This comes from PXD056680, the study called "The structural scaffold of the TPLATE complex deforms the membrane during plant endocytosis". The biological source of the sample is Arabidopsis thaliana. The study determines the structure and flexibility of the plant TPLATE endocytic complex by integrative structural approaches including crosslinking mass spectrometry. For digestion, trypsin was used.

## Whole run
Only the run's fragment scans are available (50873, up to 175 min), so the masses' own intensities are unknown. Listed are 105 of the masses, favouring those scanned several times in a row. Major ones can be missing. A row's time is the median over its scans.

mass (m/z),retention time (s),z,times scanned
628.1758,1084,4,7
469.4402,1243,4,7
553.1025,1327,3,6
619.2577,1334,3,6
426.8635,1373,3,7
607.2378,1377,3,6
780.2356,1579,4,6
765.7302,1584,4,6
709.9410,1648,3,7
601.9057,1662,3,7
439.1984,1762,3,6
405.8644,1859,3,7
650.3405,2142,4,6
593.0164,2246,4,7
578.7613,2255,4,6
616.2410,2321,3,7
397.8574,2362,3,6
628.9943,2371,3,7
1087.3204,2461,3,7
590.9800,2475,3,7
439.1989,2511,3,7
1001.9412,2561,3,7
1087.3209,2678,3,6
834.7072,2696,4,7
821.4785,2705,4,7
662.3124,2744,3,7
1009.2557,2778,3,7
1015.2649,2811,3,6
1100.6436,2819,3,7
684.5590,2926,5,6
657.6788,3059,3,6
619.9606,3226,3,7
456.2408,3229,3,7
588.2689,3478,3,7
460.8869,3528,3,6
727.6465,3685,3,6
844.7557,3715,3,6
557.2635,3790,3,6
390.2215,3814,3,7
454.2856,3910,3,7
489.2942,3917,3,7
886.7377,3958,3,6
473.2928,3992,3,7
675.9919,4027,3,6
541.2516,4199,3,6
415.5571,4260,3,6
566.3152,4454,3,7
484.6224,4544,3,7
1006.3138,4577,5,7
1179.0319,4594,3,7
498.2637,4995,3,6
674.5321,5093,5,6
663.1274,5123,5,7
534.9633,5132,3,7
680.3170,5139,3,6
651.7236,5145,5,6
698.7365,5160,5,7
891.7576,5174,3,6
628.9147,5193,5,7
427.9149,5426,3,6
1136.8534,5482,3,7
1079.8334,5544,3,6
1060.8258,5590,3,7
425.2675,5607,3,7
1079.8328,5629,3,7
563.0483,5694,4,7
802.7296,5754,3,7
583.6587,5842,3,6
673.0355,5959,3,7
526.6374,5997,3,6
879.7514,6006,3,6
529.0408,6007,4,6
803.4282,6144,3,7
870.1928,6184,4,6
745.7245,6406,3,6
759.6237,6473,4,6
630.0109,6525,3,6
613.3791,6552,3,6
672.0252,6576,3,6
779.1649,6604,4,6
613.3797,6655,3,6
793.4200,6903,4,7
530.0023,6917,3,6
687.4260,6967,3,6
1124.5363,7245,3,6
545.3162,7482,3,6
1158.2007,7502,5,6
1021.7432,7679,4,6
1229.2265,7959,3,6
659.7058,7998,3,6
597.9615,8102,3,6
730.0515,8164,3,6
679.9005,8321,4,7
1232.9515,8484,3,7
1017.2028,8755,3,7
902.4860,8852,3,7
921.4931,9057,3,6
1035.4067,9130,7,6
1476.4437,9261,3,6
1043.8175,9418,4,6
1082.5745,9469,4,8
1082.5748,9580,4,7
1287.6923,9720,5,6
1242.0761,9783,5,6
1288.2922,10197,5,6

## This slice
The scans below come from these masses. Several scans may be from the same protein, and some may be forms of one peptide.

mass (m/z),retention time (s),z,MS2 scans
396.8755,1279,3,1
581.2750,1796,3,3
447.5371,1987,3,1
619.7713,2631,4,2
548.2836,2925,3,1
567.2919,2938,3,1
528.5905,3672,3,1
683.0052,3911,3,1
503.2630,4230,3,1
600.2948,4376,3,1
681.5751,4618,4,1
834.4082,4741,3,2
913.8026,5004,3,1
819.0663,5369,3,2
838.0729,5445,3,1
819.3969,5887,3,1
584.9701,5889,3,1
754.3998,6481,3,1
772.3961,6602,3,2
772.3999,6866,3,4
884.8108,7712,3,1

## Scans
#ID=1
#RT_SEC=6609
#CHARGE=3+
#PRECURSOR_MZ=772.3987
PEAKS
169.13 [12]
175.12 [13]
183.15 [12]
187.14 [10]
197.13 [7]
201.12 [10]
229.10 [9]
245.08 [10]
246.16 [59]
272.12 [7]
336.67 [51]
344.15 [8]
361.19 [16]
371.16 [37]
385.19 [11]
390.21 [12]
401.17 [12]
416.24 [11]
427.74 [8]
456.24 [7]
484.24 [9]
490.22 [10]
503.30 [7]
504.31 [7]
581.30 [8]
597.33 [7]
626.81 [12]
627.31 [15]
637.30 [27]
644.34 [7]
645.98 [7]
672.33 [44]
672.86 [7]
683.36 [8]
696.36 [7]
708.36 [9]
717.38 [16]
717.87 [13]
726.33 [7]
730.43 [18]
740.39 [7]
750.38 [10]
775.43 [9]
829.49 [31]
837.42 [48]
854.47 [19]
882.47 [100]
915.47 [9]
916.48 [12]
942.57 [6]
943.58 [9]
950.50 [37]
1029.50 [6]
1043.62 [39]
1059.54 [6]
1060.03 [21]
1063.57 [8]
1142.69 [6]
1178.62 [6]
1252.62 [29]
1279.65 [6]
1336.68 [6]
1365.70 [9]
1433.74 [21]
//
Ion assignments: 175.12 = y1+; 361.19 = y3+; 708.36 = y6+; 837.42 = y7+; 950.50 = y8+; 1063.57 = y9+; 201.12 = b2+; 1252.62 = b12+; 626.81 = b12++; 1365.70 = b13+; 683.36 = b13++; 627.31 = b12++ M+1
Best hit: ISKSEESAFSVSLLEIYAEGR (confidence 0.90)

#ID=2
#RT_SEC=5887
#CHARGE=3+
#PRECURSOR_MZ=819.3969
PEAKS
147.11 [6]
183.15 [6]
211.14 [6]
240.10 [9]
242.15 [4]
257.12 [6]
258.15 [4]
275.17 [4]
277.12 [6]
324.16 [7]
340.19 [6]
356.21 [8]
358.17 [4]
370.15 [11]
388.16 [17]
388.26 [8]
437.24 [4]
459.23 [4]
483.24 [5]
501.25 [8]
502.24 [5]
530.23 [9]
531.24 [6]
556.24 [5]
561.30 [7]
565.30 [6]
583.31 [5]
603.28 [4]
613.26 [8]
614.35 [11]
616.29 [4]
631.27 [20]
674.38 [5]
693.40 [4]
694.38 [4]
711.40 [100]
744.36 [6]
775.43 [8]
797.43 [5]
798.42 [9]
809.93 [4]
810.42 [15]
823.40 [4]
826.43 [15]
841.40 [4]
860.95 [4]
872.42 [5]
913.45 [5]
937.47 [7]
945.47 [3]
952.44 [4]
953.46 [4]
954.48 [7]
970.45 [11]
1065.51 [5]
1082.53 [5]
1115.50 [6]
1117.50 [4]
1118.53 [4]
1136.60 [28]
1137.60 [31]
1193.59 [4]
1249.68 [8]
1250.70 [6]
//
Ion assignments: 147.11 = y1+; 275.17 = y2+; 388.26 = y3+; 614.35 = y5+; 711.40 = y6+; 356.21 = y6++; 826.43 = y7+; 954.48 = y8+; 913.45 = y15++; 530.23 = b5+; 631.27 = b6+; 841.40 = b8+; 970.45 = b9+; 258.15 = y2-NH3+; 693.40 = y6-H2O+; 694.38 = y6-NH3+; 937.47 = y8-NH3+; 1065.51 = y9-NH3+; 1193.59 = y10-NH3+; 613.26 = b6-H2O+; 823.40 = b8-H2O+; 952.44 = b9-H2O+; 603.28 = a6+; 183.15 = int PL-CO; 211.14 = int PL; 242.15 = int LQ; 257.12 = int QQ; 324.16 = int PPE; 340.19 = int PLE; 358.17 = int PPY; 437.24 = int PPEL; 459.23 = int PPYT; 565.30 = int PPELQ; 616.29 = int PLEFE; 744.36 = int PLEFEQ
Best hit: N[+0.9840]GPPYTPLEFEQQQDPPELQK (confidence 0.85)

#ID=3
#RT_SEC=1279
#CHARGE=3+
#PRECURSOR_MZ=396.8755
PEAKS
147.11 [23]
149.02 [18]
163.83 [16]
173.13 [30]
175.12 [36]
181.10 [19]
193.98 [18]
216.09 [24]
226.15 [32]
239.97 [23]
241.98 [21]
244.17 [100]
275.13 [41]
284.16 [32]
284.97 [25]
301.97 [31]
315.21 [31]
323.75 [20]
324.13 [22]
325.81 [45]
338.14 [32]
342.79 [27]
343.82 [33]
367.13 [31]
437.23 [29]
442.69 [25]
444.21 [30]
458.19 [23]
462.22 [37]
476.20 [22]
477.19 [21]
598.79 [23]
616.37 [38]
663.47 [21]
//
Ion assignments: 147.11 = y1+; 244.17 = y2+; 315.21 = y3+; 616.37 = y6+; 275.13 = b2+; 476.20 = b4+; 226.15 = y2-H2O+; 458.19 = b4-H2O+
Best hit: HHNSPSTIAPK (confidence 0.99)

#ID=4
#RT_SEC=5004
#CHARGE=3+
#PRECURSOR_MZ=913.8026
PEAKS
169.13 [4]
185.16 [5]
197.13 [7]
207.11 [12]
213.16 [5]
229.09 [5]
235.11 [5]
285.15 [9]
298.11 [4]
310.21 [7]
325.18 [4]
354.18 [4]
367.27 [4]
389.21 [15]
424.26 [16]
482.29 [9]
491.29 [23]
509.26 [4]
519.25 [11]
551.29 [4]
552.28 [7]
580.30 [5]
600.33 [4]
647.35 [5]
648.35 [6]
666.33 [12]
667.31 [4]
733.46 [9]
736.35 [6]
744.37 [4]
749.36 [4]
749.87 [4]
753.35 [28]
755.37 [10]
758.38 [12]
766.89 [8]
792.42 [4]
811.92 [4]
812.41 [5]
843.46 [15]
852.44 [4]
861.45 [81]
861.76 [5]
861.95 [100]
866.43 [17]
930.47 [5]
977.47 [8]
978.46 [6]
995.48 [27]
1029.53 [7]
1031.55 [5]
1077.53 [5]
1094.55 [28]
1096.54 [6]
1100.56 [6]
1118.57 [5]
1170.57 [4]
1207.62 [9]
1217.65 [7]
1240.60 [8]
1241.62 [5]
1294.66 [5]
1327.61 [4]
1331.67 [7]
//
Ion assignments: 389.21 = y3+; 552.28 = y4+; 753.35 = y6+; 866.43 = y7+; 995.48 = y8+; 1094.55 = y9+; 1207.62 = y10+; 1294.66 = y11+; 235.11 = b2+; 519.25 = b5+; 647.35 = b6+; 1031.55 = b10+; 1217.65 = b12+; 766.89 = b15++; 977.47 = y8-H2O+; 978.46 = y8-NH3+; 1100.56 = b11-H2O+; 600.33 = b12-H2O++; 207.11 = a2+; 169.13 = int PV-CO; 185.16 = int LV-CO; 197.13 = int PV; 213.16 = int LV; 229.09 = int NN; 285.15 = int GGK[+42.0106]
Best hit: SFGGK[+42.0106]KPVSTSVNNSLVELSNYNQK (confidence 0.85); or SFGGKK[+42.0106]PVSTSVNNSLVELSNYNQK (confidence 0.05)
The peaks do not settle the modification site.

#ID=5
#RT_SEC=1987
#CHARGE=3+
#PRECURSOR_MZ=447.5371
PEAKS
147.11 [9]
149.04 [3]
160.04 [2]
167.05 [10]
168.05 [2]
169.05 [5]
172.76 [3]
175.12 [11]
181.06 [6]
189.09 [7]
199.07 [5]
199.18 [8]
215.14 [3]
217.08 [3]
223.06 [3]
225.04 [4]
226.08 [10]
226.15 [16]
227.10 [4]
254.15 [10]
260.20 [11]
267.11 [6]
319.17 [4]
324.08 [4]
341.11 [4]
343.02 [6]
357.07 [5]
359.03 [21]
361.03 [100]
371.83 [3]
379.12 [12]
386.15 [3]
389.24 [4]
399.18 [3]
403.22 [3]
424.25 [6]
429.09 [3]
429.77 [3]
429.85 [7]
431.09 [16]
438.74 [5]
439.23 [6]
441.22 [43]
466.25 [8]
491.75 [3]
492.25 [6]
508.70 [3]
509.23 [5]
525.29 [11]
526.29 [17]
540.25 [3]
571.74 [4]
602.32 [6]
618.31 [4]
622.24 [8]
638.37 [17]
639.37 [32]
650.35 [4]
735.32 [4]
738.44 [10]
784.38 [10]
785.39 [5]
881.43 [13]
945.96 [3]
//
Ion assignments: 147.11 = y1+; 260.20 = y2+; 389.24 = y3+; 526.29 = y4+; 784.38 = y6+; 881.43 = y7+; 441.22 = y7++; 491.75 = y8++; 319.17 = y5-H2O++; 540.25 = y9-H2O++; 226.08 = b2-H2O+; 341.11 = b3-H2O+; 509.23 = int EHEL; 622.24 = int PEEHE
Best hit: ENDTPEEHELK (confidence 0.98)

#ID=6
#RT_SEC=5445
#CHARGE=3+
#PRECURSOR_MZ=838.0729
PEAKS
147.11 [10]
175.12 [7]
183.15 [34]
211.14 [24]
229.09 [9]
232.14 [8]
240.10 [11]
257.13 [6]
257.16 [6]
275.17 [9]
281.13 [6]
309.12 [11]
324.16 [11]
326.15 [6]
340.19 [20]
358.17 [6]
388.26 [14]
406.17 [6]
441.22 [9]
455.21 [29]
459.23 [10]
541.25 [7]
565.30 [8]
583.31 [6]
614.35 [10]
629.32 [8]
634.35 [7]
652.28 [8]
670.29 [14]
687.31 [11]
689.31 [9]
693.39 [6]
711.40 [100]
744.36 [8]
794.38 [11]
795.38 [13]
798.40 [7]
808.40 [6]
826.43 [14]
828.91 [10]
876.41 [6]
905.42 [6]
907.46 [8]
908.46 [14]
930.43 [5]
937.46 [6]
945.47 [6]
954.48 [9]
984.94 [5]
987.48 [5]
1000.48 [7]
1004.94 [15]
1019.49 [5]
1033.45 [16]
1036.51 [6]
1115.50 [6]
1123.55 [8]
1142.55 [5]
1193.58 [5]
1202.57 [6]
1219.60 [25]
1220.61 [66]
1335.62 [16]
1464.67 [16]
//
Against scan 2, the neutral mass is about 56.03 Da heavier. The peaks in common include that scan's y1+, y2+, y3+, y5+, y6+, y7+ and y8+. Shifted by that mass: scan 2's b6+ to 687.31.
Ion assignments: 147.11 = y1+; 275.17 = y2+; 388.26 = y3+; 614.35 = y5+; 711.40 = y6+; 826.43 = y7+; 954.48 = y8+; 1142.55 = y19++; 229.09 = b2+; 326.15 = b3+; 687.31 = b6+; 257.16 = y2-H2O+; 693.39 = y6-H2O+; 937.46 = y8-NH3+; 1193.58 = y10-NH3+; 1036.51 = y17-H2O++; 309.12 = b3-NH3+; 406.17 = b4-NH3+; 670.29 = b6-NH3+; 324.16 = int PPE; 340.19 = int PLE; 459.23 = int PPYT; 565.30 = int PPELQ; 744.36 = int PLEFEQ
Best hit: [+57.0215]-NGPPYTPLEFEQQQDPPELQK (confidence 0.70)

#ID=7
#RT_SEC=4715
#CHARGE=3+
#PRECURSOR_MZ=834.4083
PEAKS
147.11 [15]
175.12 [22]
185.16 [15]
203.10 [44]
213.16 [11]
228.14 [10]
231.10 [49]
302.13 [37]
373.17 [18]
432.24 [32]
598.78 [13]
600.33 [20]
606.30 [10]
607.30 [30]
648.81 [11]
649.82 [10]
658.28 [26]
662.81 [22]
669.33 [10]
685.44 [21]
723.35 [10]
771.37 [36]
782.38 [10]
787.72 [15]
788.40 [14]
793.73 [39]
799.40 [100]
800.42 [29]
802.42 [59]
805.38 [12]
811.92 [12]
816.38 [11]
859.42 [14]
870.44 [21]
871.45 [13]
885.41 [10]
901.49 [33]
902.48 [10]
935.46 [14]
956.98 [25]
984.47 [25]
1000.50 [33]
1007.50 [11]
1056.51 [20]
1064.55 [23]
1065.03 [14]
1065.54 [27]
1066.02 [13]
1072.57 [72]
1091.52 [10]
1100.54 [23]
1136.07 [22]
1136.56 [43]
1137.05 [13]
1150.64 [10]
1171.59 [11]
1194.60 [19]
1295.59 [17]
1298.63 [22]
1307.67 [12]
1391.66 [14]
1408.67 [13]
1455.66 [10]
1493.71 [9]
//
Ion assignments: none
Best hit: unidentified

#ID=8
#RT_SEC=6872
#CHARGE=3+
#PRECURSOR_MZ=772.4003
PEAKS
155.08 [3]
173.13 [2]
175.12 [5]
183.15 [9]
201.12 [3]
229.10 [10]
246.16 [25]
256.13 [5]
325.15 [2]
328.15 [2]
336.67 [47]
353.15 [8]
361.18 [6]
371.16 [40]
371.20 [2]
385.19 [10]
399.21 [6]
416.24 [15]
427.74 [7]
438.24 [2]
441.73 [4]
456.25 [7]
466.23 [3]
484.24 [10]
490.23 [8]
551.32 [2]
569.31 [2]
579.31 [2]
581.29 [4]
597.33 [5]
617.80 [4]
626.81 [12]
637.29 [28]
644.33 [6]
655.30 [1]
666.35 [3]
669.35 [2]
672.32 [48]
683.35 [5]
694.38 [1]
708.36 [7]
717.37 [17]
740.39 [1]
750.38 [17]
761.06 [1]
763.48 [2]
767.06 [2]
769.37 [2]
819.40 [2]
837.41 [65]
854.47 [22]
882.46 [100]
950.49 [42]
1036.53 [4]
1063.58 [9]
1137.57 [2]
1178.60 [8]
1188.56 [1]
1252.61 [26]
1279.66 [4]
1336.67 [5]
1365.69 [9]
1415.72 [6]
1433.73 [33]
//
The same precursor as scan 1, but 4 min later. Recurring here: that scan's b13+, b13++, y1+, y3+, y6+, y7+, y8+ and y9+.
Ion assignments: 175.12 = y1+; 361.18 = y3+; 708.36 = y6+; 837.41 = y7+; 950.49 = y8+; 1063.58 = y9+; 201.12 = b2+; 1252.61 = b12+; 626.81 = b12++; 1365.69 = b13+; 683.35 = b13++; 819.40 = y7-H2O+; 617.80 = b12-H2O++; 173.13 = a2+
Best hit: ISKSEESAFSVSLLEIYAEGR (confidence 0.90)

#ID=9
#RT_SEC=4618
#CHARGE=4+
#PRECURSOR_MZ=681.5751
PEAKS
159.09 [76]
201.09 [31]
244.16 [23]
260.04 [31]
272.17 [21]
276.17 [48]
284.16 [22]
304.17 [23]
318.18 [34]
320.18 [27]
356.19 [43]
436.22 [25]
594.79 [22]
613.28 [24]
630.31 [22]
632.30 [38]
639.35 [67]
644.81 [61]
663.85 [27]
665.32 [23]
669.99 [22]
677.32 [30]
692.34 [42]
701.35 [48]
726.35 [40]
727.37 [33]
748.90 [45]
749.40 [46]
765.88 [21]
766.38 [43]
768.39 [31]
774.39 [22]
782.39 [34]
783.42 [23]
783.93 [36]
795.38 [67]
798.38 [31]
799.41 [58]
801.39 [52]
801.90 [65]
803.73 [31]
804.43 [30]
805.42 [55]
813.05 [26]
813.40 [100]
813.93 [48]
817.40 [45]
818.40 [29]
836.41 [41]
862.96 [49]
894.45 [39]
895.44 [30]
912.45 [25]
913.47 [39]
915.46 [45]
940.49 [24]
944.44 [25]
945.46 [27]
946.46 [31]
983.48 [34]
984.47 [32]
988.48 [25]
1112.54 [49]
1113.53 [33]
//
Ion assignments: none
Best hit: unidentified

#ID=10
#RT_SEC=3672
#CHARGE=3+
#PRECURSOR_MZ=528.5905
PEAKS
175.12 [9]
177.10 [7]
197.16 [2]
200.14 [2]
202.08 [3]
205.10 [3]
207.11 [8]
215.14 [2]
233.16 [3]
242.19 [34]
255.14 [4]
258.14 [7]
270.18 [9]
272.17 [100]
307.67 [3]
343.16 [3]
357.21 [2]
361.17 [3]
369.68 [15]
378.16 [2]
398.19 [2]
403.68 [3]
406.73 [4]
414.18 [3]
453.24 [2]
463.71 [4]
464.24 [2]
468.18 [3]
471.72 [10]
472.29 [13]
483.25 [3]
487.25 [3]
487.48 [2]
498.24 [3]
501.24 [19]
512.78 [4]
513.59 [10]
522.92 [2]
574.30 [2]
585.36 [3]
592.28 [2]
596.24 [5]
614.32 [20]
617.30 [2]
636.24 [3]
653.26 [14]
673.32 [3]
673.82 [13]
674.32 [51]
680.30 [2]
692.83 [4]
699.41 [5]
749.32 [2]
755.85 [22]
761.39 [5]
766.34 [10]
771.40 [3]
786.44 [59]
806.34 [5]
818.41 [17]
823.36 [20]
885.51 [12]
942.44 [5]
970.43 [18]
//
Ion assignments: 175.12 = y1+; 272.17 = y2+; 501.24 = y4+; 614.32 = y5+; 307.67 = y5++; 761.39 = y6+; 818.41 = y7+; 202.08 = b2+; 468.18 = b4+; 596.24 = b5+; 653.26 = b6+; 766.34 = b7+; 823.36 = b8+; 970.43 = b9+; 255.14 = y2-NH3+; 636.24 = b6-NH3+; 749.32 = b7-NH3+; 806.34 = b8-NH3+; 403.68 = b8-NH3++; 942.44 = a9+; 522.92 = parent-NH3+++; 177.10 = int GF-CO; 205.10 = int GF; 343.16 = int LND
Best hit: SNEHQGIGFLNDPR (confidence 0.99)

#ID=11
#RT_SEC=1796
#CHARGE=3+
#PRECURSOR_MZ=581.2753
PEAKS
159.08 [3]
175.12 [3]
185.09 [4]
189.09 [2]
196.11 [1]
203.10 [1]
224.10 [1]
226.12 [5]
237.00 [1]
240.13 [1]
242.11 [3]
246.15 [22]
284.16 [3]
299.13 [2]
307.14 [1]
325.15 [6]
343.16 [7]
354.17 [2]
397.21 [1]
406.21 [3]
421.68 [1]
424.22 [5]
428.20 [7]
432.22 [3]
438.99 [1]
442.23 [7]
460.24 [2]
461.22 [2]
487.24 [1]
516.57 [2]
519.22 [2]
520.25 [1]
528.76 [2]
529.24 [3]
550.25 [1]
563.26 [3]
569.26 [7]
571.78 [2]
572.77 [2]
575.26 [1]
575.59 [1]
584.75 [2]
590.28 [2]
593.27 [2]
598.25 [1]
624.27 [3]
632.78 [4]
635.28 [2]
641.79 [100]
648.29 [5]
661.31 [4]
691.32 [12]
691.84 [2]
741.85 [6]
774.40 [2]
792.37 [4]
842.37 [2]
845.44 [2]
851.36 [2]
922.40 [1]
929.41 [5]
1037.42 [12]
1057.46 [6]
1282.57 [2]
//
Ion assignments: 175.12 = y1+; 246.15 = y2+; 432.22 = y4+; 648.29 = y6+; 842.37 = y7+; 421.68 = y7++; 929.41 = y8+; 1057.46 = y9+; 529.24 = y9++; 593.27 = y10++; 1282.57 = y11+; 641.79 = y11++; 741.85 = y13++; 792.37 = y14++; 159.08 = b2+; 460.24 = b5+; 691.32 = b13++; 584.75 = y10-NH3++; 632.78 = y11-H2O++; 242.11 = b3-H2O+; 343.16 = b4-H2O+; 442.23 = b5-H2O+; 575.26 = parent-H2O+++; 185.09 = int TT-H2O; 203.10 = int TT; 226.12 = int PQ; 354.17 = int PQQ
Best hit: GTTTVPQQSH[+57.0215]TDADAR (confidence 0.90)

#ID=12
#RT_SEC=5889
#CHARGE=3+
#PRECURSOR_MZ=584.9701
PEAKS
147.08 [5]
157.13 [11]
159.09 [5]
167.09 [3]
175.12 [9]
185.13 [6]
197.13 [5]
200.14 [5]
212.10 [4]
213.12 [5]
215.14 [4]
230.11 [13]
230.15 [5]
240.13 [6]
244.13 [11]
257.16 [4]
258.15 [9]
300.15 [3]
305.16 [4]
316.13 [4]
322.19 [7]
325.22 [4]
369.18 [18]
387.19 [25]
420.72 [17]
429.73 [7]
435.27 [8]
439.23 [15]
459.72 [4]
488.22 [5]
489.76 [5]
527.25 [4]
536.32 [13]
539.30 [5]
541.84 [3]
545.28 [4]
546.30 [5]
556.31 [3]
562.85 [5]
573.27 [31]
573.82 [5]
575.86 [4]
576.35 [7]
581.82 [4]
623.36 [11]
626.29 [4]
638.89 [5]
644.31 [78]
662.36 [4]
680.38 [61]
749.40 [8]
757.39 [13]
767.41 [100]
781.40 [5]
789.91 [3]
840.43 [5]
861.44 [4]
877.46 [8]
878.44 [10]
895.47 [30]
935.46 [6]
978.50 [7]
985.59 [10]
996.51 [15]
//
Ion assignments: 175.12 = y1+; 322.19 = y2+; 435.27 = y3+; 536.32 = y4+; 623.36 = y5+; 680.38 = y6+; 767.41 = y7+; 895.47 = y8+; 996.51 = y9+; 258.15 = b2+; 387.19 = b3+; 573.27 = b4+; 644.31 = b5+; 757.39 = b6+; 305.16 = y2-NH3+; 662.36 = y6-H2O+; 749.40 = y7-H2O+; 877.46 = y8-H2O+; 878.44 = y8-NH3+; 439.23 = y8-H2O++; 978.50 = y9-H2O+; 489.76 = y9-H2O++; 546.30 = y10-H2O++; 581.82 = y11-H2O++; 789.91 = y14-H2O++; 240.13 = b2-H2O+; 369.18 = b3-H2O+; 626.29 = b5-H2O+; 840.43 = b7-H2O+; 230.15 = a2+; 545.28 = a4+; 157.13 = int AL-CO; 185.13 = int AL; 197.13 = int LT-H2O; 212.10 = int TQ-H2O; 215.14 = int LT; 230.11 = int TQ; 316.13 = int EW; 488.22 = int TEWA; 159.09 = Imm-W
Best hit: [+57.0215]-VTEWALTQSGSTLFR (confidence 0.75)

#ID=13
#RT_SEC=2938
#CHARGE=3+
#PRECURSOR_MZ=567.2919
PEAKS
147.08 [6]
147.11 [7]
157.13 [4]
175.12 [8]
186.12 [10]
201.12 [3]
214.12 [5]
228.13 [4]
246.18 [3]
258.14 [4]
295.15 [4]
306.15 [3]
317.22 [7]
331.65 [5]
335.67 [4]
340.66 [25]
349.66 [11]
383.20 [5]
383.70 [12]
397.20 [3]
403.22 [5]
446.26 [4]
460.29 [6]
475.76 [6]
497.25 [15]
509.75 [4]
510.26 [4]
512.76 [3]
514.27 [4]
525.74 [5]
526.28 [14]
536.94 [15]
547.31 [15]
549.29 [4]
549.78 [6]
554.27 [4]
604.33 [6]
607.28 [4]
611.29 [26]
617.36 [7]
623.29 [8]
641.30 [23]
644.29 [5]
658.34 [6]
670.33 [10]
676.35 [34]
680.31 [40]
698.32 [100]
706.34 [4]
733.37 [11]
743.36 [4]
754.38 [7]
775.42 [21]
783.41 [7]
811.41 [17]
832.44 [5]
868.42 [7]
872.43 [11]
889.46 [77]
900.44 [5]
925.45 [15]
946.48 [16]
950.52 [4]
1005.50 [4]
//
Ion assignments: 147.11 = y1+; 246.18 = y2+; 317.22 = y3+; 446.26 = y4+; 547.31 = y5+; 676.35 = y6+; 775.42 = y7+; 889.46 = y8+; 497.25 = b4+; 611.29 = b5+; 306.15 = b5++; 698.32 = b6+; 349.66 = b6++; 811.41 = b7+; 925.45 = b8+; 512.76 = b9++; 658.34 = y6-H2O+; 872.43 = y8-NH3+; 680.31 = b6-H2O+; 340.66 = b6-H2O++; 397.20 = b7-H2O++; 670.33 = a6+; 783.41 = a7+; 186.12 = int NV-CO; 201.12 = int SI; 214.12 = int NV; 228.13 = int IN
Best hit: [+57.0215]-RPADNSINVETEAVK (confidence 0.70)

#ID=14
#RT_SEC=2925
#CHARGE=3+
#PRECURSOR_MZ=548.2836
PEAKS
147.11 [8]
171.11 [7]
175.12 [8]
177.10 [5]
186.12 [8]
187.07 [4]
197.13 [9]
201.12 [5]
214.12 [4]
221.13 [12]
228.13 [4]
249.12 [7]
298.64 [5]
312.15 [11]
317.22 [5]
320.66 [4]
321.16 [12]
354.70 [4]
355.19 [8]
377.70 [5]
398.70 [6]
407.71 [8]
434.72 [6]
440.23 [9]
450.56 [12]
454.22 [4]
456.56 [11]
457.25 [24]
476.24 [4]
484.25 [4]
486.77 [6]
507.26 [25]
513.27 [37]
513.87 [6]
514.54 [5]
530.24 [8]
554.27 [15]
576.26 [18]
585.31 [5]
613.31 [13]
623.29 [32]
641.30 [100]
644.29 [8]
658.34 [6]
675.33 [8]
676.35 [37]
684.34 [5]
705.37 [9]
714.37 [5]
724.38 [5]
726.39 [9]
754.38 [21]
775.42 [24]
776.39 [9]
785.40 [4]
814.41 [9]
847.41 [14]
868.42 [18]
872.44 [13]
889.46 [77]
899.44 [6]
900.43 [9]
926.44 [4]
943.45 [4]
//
Ion assignments: 147.11 = y1+; 317.22 = y3+; 676.35 = y6+; 775.42 = y7+; 889.46 = y8+; 440.23 = b4+; 554.27 = b5+; 641.30 = b6+; 321.16 = b6++; 754.38 = b7+; 377.70 = b7++; 868.42 = b8+; 434.72 = b8++; 484.25 = b9++; 658.34 = y6-H2O+; 872.44 = y8-NH3+; 623.29 = b6-H2O+; 312.15 = b6-H2O++; 613.31 = a6+; 726.39 = a7+; 171.11 = int AV; 186.12 = int NV-CO; 187.07 = int AD; 201.12 = int SI; 214.12 = int NV; 228.13 = int IN
Best hit: RPADNSINVETEAVK (confidence 0.99)

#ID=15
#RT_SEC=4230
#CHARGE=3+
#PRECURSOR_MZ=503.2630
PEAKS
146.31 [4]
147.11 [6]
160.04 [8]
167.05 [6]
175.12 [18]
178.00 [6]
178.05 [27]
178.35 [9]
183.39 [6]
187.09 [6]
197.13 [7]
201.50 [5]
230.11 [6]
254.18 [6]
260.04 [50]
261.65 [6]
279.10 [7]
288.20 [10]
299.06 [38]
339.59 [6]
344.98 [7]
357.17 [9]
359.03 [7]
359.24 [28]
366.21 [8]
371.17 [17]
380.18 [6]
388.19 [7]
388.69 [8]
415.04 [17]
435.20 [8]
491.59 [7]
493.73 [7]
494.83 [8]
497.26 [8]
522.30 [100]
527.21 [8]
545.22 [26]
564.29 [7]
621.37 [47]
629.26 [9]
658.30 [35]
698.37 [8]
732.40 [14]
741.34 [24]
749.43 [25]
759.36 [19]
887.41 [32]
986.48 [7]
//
Ion assignments: 175.12 = y1+; 288.20 = y2+; 359.24 = y3+; 522.30 = y4+; 261.65 = y4++; 621.37 = y5+; 749.43 = y6+; 545.22 = b5+; 658.30 = b6+; 759.36 = b7+; 380.18 = b7++; 887.41 = b8+; 986.48 = b9+; 732.40 = y6-NH3+; 527.21 = b5-H2O+; 741.34 = b7-H2O+; 371.17 = b7-H2O++; 435.20 = b8-H2O++; 497.26 = parent-H2O+++; 230.11 = int TQ
Best hit: KGEDDLTQVYALR (confidence 0.99)

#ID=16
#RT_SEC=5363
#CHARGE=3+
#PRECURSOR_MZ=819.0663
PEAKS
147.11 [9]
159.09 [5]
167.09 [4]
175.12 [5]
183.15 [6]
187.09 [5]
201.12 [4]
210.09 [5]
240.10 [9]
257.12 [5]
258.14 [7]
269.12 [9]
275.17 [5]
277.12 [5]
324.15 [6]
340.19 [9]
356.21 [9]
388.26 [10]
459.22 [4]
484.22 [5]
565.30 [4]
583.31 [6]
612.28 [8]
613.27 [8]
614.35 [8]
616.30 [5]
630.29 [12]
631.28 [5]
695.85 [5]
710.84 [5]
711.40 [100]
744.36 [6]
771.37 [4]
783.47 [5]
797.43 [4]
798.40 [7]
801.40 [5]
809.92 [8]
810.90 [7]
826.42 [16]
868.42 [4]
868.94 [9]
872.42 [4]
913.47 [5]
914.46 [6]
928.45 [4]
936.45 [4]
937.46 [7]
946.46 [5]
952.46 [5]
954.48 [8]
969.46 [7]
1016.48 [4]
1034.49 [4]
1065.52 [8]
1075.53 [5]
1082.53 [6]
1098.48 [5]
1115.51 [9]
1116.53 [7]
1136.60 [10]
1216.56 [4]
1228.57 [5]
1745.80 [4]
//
Compared with scan 2, the neutral mass is about 0.99 Da lighter. Recurring here: that scan's y1+, y2+, y3+, y5+, y6+, y6++, y7+ and y8+. Moved by the same mass: that scan's b6+ to 630.29, b9+ to 969.46.
Ion assignments: 147.11 = y1+; 275.17 = y2+; 388.26 = y3+; 614.35 = y5+; 711.40 = y6+; 356.21 = y6++; 826.42 = y7+; 954.48 = y8+; 1082.53 = y9+; 269.12 = b3+; 630.29 = b6+; 969.46 = b9+; 1116.53 = b10+; 258.14 = y2-NH3+; 937.46 = y8-NH3+; 1065.52 = y9-NH3+; 612.28 = b6-H2O+; 613.27 = b6-NH3+; 257.12 = int QQ; 277.12 = int EF; 324.15 = int PPE; 340.19 = int PLE; 459.22 = int PPYT; 565.30 = int PPELQ; 616.30 = int PLEFE
Best hit: NGPPYTPLEFEQQQDPPELQK (confidence 0.99)

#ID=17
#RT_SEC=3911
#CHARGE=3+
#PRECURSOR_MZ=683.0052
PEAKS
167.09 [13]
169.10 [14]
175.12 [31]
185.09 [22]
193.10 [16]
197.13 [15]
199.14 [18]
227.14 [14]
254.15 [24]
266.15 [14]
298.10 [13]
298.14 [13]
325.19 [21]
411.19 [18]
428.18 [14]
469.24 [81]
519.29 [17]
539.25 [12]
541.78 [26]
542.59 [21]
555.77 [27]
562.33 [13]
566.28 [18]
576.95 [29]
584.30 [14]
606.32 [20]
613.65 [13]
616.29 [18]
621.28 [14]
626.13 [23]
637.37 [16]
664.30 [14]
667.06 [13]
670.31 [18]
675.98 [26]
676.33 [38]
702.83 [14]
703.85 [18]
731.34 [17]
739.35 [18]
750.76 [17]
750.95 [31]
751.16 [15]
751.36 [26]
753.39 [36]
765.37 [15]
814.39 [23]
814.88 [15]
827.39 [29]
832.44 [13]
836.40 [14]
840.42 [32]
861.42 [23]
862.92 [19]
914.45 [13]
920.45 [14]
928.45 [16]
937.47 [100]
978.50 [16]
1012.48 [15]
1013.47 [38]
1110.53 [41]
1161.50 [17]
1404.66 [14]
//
Ion assignments: 175.12 = y1+; 519.29 = y5+; 606.32 = y6+; 753.39 = y7+; 840.42 = y8+; 937.47 = y9+; 469.24 = y9++; 185.09 = b2+; 428.18 = b4+; 827.39 = b8+; 1110.53 = b11+; 555.77 = b11++; 920.45 = y9-NH3+
Best hit: PSENVGKDPSVPSFSGSSIR (confidence 0.90)

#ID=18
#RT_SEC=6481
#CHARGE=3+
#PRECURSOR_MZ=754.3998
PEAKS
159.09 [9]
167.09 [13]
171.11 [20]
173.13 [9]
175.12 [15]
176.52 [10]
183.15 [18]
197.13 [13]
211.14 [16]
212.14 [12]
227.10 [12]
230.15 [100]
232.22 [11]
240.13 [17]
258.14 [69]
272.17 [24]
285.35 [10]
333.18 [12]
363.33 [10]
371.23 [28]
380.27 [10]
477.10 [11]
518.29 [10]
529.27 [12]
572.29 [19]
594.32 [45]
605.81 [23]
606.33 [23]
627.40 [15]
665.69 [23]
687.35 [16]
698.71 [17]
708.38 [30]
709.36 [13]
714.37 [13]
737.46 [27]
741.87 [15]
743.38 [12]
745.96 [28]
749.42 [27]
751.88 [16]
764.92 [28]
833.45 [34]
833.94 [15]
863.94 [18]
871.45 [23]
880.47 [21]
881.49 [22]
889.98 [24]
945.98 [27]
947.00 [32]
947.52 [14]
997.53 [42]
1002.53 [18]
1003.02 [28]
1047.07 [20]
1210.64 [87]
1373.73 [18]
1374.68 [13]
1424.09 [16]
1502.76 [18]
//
Ion assignments: 175.12 = y1+; 272.17 = y2+; 627.40 = y5+; 871.45 = y7+; 1210.64 = y10+; 1373.73 = y11+; 687.35 = y11++; 1502.76 = y12+; 751.88 = y12++; 945.98 = y15++; 1002.53 = y16++; 258.14 = b2+; 371.23 = b3+; 518.29 = b4+; 863.94 = y14-NH3++; 240.13 = b2-H2O+; 230.15 = a2+
Best hit: [+57.0215]-SLLFQIEYPEIEDNIKPR (confidence 0.70)

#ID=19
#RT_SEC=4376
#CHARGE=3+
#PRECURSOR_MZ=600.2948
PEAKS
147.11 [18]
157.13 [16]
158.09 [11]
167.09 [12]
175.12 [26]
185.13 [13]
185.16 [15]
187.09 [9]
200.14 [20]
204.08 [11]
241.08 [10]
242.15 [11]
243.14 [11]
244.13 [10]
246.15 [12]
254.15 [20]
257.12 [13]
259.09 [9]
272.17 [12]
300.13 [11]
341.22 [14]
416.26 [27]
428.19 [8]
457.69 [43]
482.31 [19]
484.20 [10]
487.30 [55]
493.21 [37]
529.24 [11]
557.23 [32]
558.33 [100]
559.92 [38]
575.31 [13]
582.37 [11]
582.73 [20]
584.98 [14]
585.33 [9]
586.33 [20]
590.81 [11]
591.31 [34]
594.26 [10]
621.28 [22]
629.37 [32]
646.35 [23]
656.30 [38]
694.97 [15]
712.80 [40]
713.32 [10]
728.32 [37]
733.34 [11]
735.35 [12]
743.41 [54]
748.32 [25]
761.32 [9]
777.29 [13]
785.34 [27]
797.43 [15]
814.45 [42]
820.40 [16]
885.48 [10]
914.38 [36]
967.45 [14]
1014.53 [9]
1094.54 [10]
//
Ion assignments: 175.12 = y1+; 246.15 = y2+; 416.26 = y4+; 487.30 = y5+; 558.33 = y6+; 629.37 = y7+; 743.41 = y8+; 814.45 = y9+; 885.48 = y10+; 1014.53 = y11+; 300.13 = b2+; 428.19 = b3+; 557.23 = b4+; 656.30 = b5+; 785.34 = b6+; 914.38 = b7+; 158.09 = y1-NH3+; 797.43 = y9-NH3+; 529.24 = a4+; 241.08 = int EE-H2O; 242.15 = int AAV; 257.12 = int QQ; 259.09 = int EE
Best hit: [+57.0215]-NQQEVEEAANAAAVAAR (confidence 0.70)

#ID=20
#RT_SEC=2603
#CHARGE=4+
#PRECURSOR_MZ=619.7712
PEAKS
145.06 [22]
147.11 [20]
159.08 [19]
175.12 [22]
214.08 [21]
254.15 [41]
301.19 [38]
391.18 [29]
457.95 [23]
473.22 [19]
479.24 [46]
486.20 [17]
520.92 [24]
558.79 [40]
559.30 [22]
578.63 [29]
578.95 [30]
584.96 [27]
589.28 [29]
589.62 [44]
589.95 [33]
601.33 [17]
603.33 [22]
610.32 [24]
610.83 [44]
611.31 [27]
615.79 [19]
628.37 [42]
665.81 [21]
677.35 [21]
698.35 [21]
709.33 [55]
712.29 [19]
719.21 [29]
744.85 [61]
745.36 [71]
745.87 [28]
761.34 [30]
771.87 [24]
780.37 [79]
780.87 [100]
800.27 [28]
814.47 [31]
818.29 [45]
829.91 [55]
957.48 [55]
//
Ion assignments: 391.18 = y3+; 698.35 = y5+; 665.81 = y11++; 709.33 = y12++; 473.22 = y12+++; 744.85 = y13++; 780.37 = y14++; 829.91 = y15++; 145.06 = b2+; 719.21 = b8+; 818.29 = b9+; 800.27 = b9-H2O+; 745.36 = y13++ M+1; 780.87 = y14++ M+1
Best hit: SGGDDDGDVVAASASAHHEH[+57.0215]IKDE (confidence 0.25); or SGGDDDGDVVAASASAHH[+57.0215]EHIKDE (confidence 0.05); or SGGDDDGDVVAASASAH[+57.0215]HEHIKDE (confidence 0.05)
The peaks do not settle the modification site.

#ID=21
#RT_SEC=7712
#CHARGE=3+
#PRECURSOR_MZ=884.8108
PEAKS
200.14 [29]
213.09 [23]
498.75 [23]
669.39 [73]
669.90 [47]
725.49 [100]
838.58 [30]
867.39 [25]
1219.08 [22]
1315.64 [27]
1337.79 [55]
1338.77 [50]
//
Ion assignments: 725.49 = y7+; 838.58 = y8+; 1337.79 = y12+; 1315.64 = b12+; 200.14 = a2+
Best hit: QVLIDESTQATEPEC[+57.0215]LIPLVLGVK (confidence 0.60)

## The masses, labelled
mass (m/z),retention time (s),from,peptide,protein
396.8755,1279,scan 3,HHNSPSTIAPK,TAF6B
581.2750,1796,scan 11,GTTTVPQQSH[+57.0215]TDADAR,TAF6B
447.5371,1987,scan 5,ENDTPEEHELK,ADA2B
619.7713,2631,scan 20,SGGDDDGDVVAASASAHHEH[+57.0215]IKDE (only a guess),"PHOS32, if the peptide is right"
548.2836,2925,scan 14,RPADNSINVETEAVK,GBF-interacting protein 1 N-terminal domain-containing protein (A0A654F6Z5)
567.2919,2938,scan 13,[+57.0215]-RPADNSINVETEAVK (uncertain),"GBF-interacting protein 1 N-terminal domain-containing protein (A0A654F6Z5), if the peptide is right"
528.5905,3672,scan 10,SNEHQGIGFLNDPR,UPF1
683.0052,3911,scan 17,PSENVGKDPSVPSFSGSSIR,GBF-interacting protein 1 N-terminal domain-containing protein (A0A654F6Z5)
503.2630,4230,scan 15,KGEDDLTQVYALR,RUK
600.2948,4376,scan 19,[+57.0215]-NQQEVEEAANAAAVAAR (uncertain),"BRM, if the peptide is right"
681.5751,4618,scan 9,unlabelled,-
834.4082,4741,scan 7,unlabelled,-
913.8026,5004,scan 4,SFGGK[+42.0106]KPVSTSVNNSLVELSNYNQK (site uncertain),ADA2B
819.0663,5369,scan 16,NGPPYTPLEFEQQQDPPELQK,GBF-interacting protein 1 N-terminal domain-containing protein (A0A654F6Z5)
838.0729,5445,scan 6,[+57.0215]-NGPPYTPLEFEQQQDPPELQK (uncertain),"GBF-interacting protein 1 N-terminal domain-containing protein (A0A654F6Z5), if the peptide is right"
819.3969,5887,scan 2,N[+0.9840]GPPYTPLEFEQQQDPPELQK,GBF-interacting protein 1 N-terminal domain-containing protein (A0A654F6Z5)
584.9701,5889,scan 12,[+57.0215]-VTEWALTQSGSTLFR (uncertain),"TAF6B, if the peptide is right"
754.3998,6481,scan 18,[+57.0215]-SLLFQIEYPEIEDNIKPR (uncertain),"hypothetical protein (A0A7G2EEZ1), if the peptide is right"
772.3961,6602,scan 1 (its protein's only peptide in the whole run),ISKSEESAFSVSLLEIYAEGR,Uncharacterized protein T21H19_130 (Q9LF07) (rests on one peptide)
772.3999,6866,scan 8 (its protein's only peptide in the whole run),ISKSEESAFSVSLLEIYAEGR,Uncharacterized protein T21H19_130 (Q9LF07) (rests on one peptide)
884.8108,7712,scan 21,QVLIDESTQATEPEC[+57.0215]LIPLVLGVK (uncertain),"UPF1, if the peptide is right"

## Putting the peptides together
- Scans 2, 14, 16 and 17: 3 peptides of GBF-interacting protein 1 N-terminal domain-containing protein (At3g13990, A0A654F6Z5). These scans cover residues 270-289, 385-399 and 530-550 of its 848 residues. Scans 6 and 13 may belong here too.
- Scans 3 and 11: 2 peptides of Transcription initiation factor TFIID subunit 6b (TAF6B, F4HVA6). These scans cover residues 464-490 of its 527 residues. Scan 12 may belong here too.
- Scans 4 and 5: 2 peptides of Transcriptional adapter ADA2b (ADA2B, Q9ATB4). These scans cover residues 212-236 and 259-269 of its 487 residues.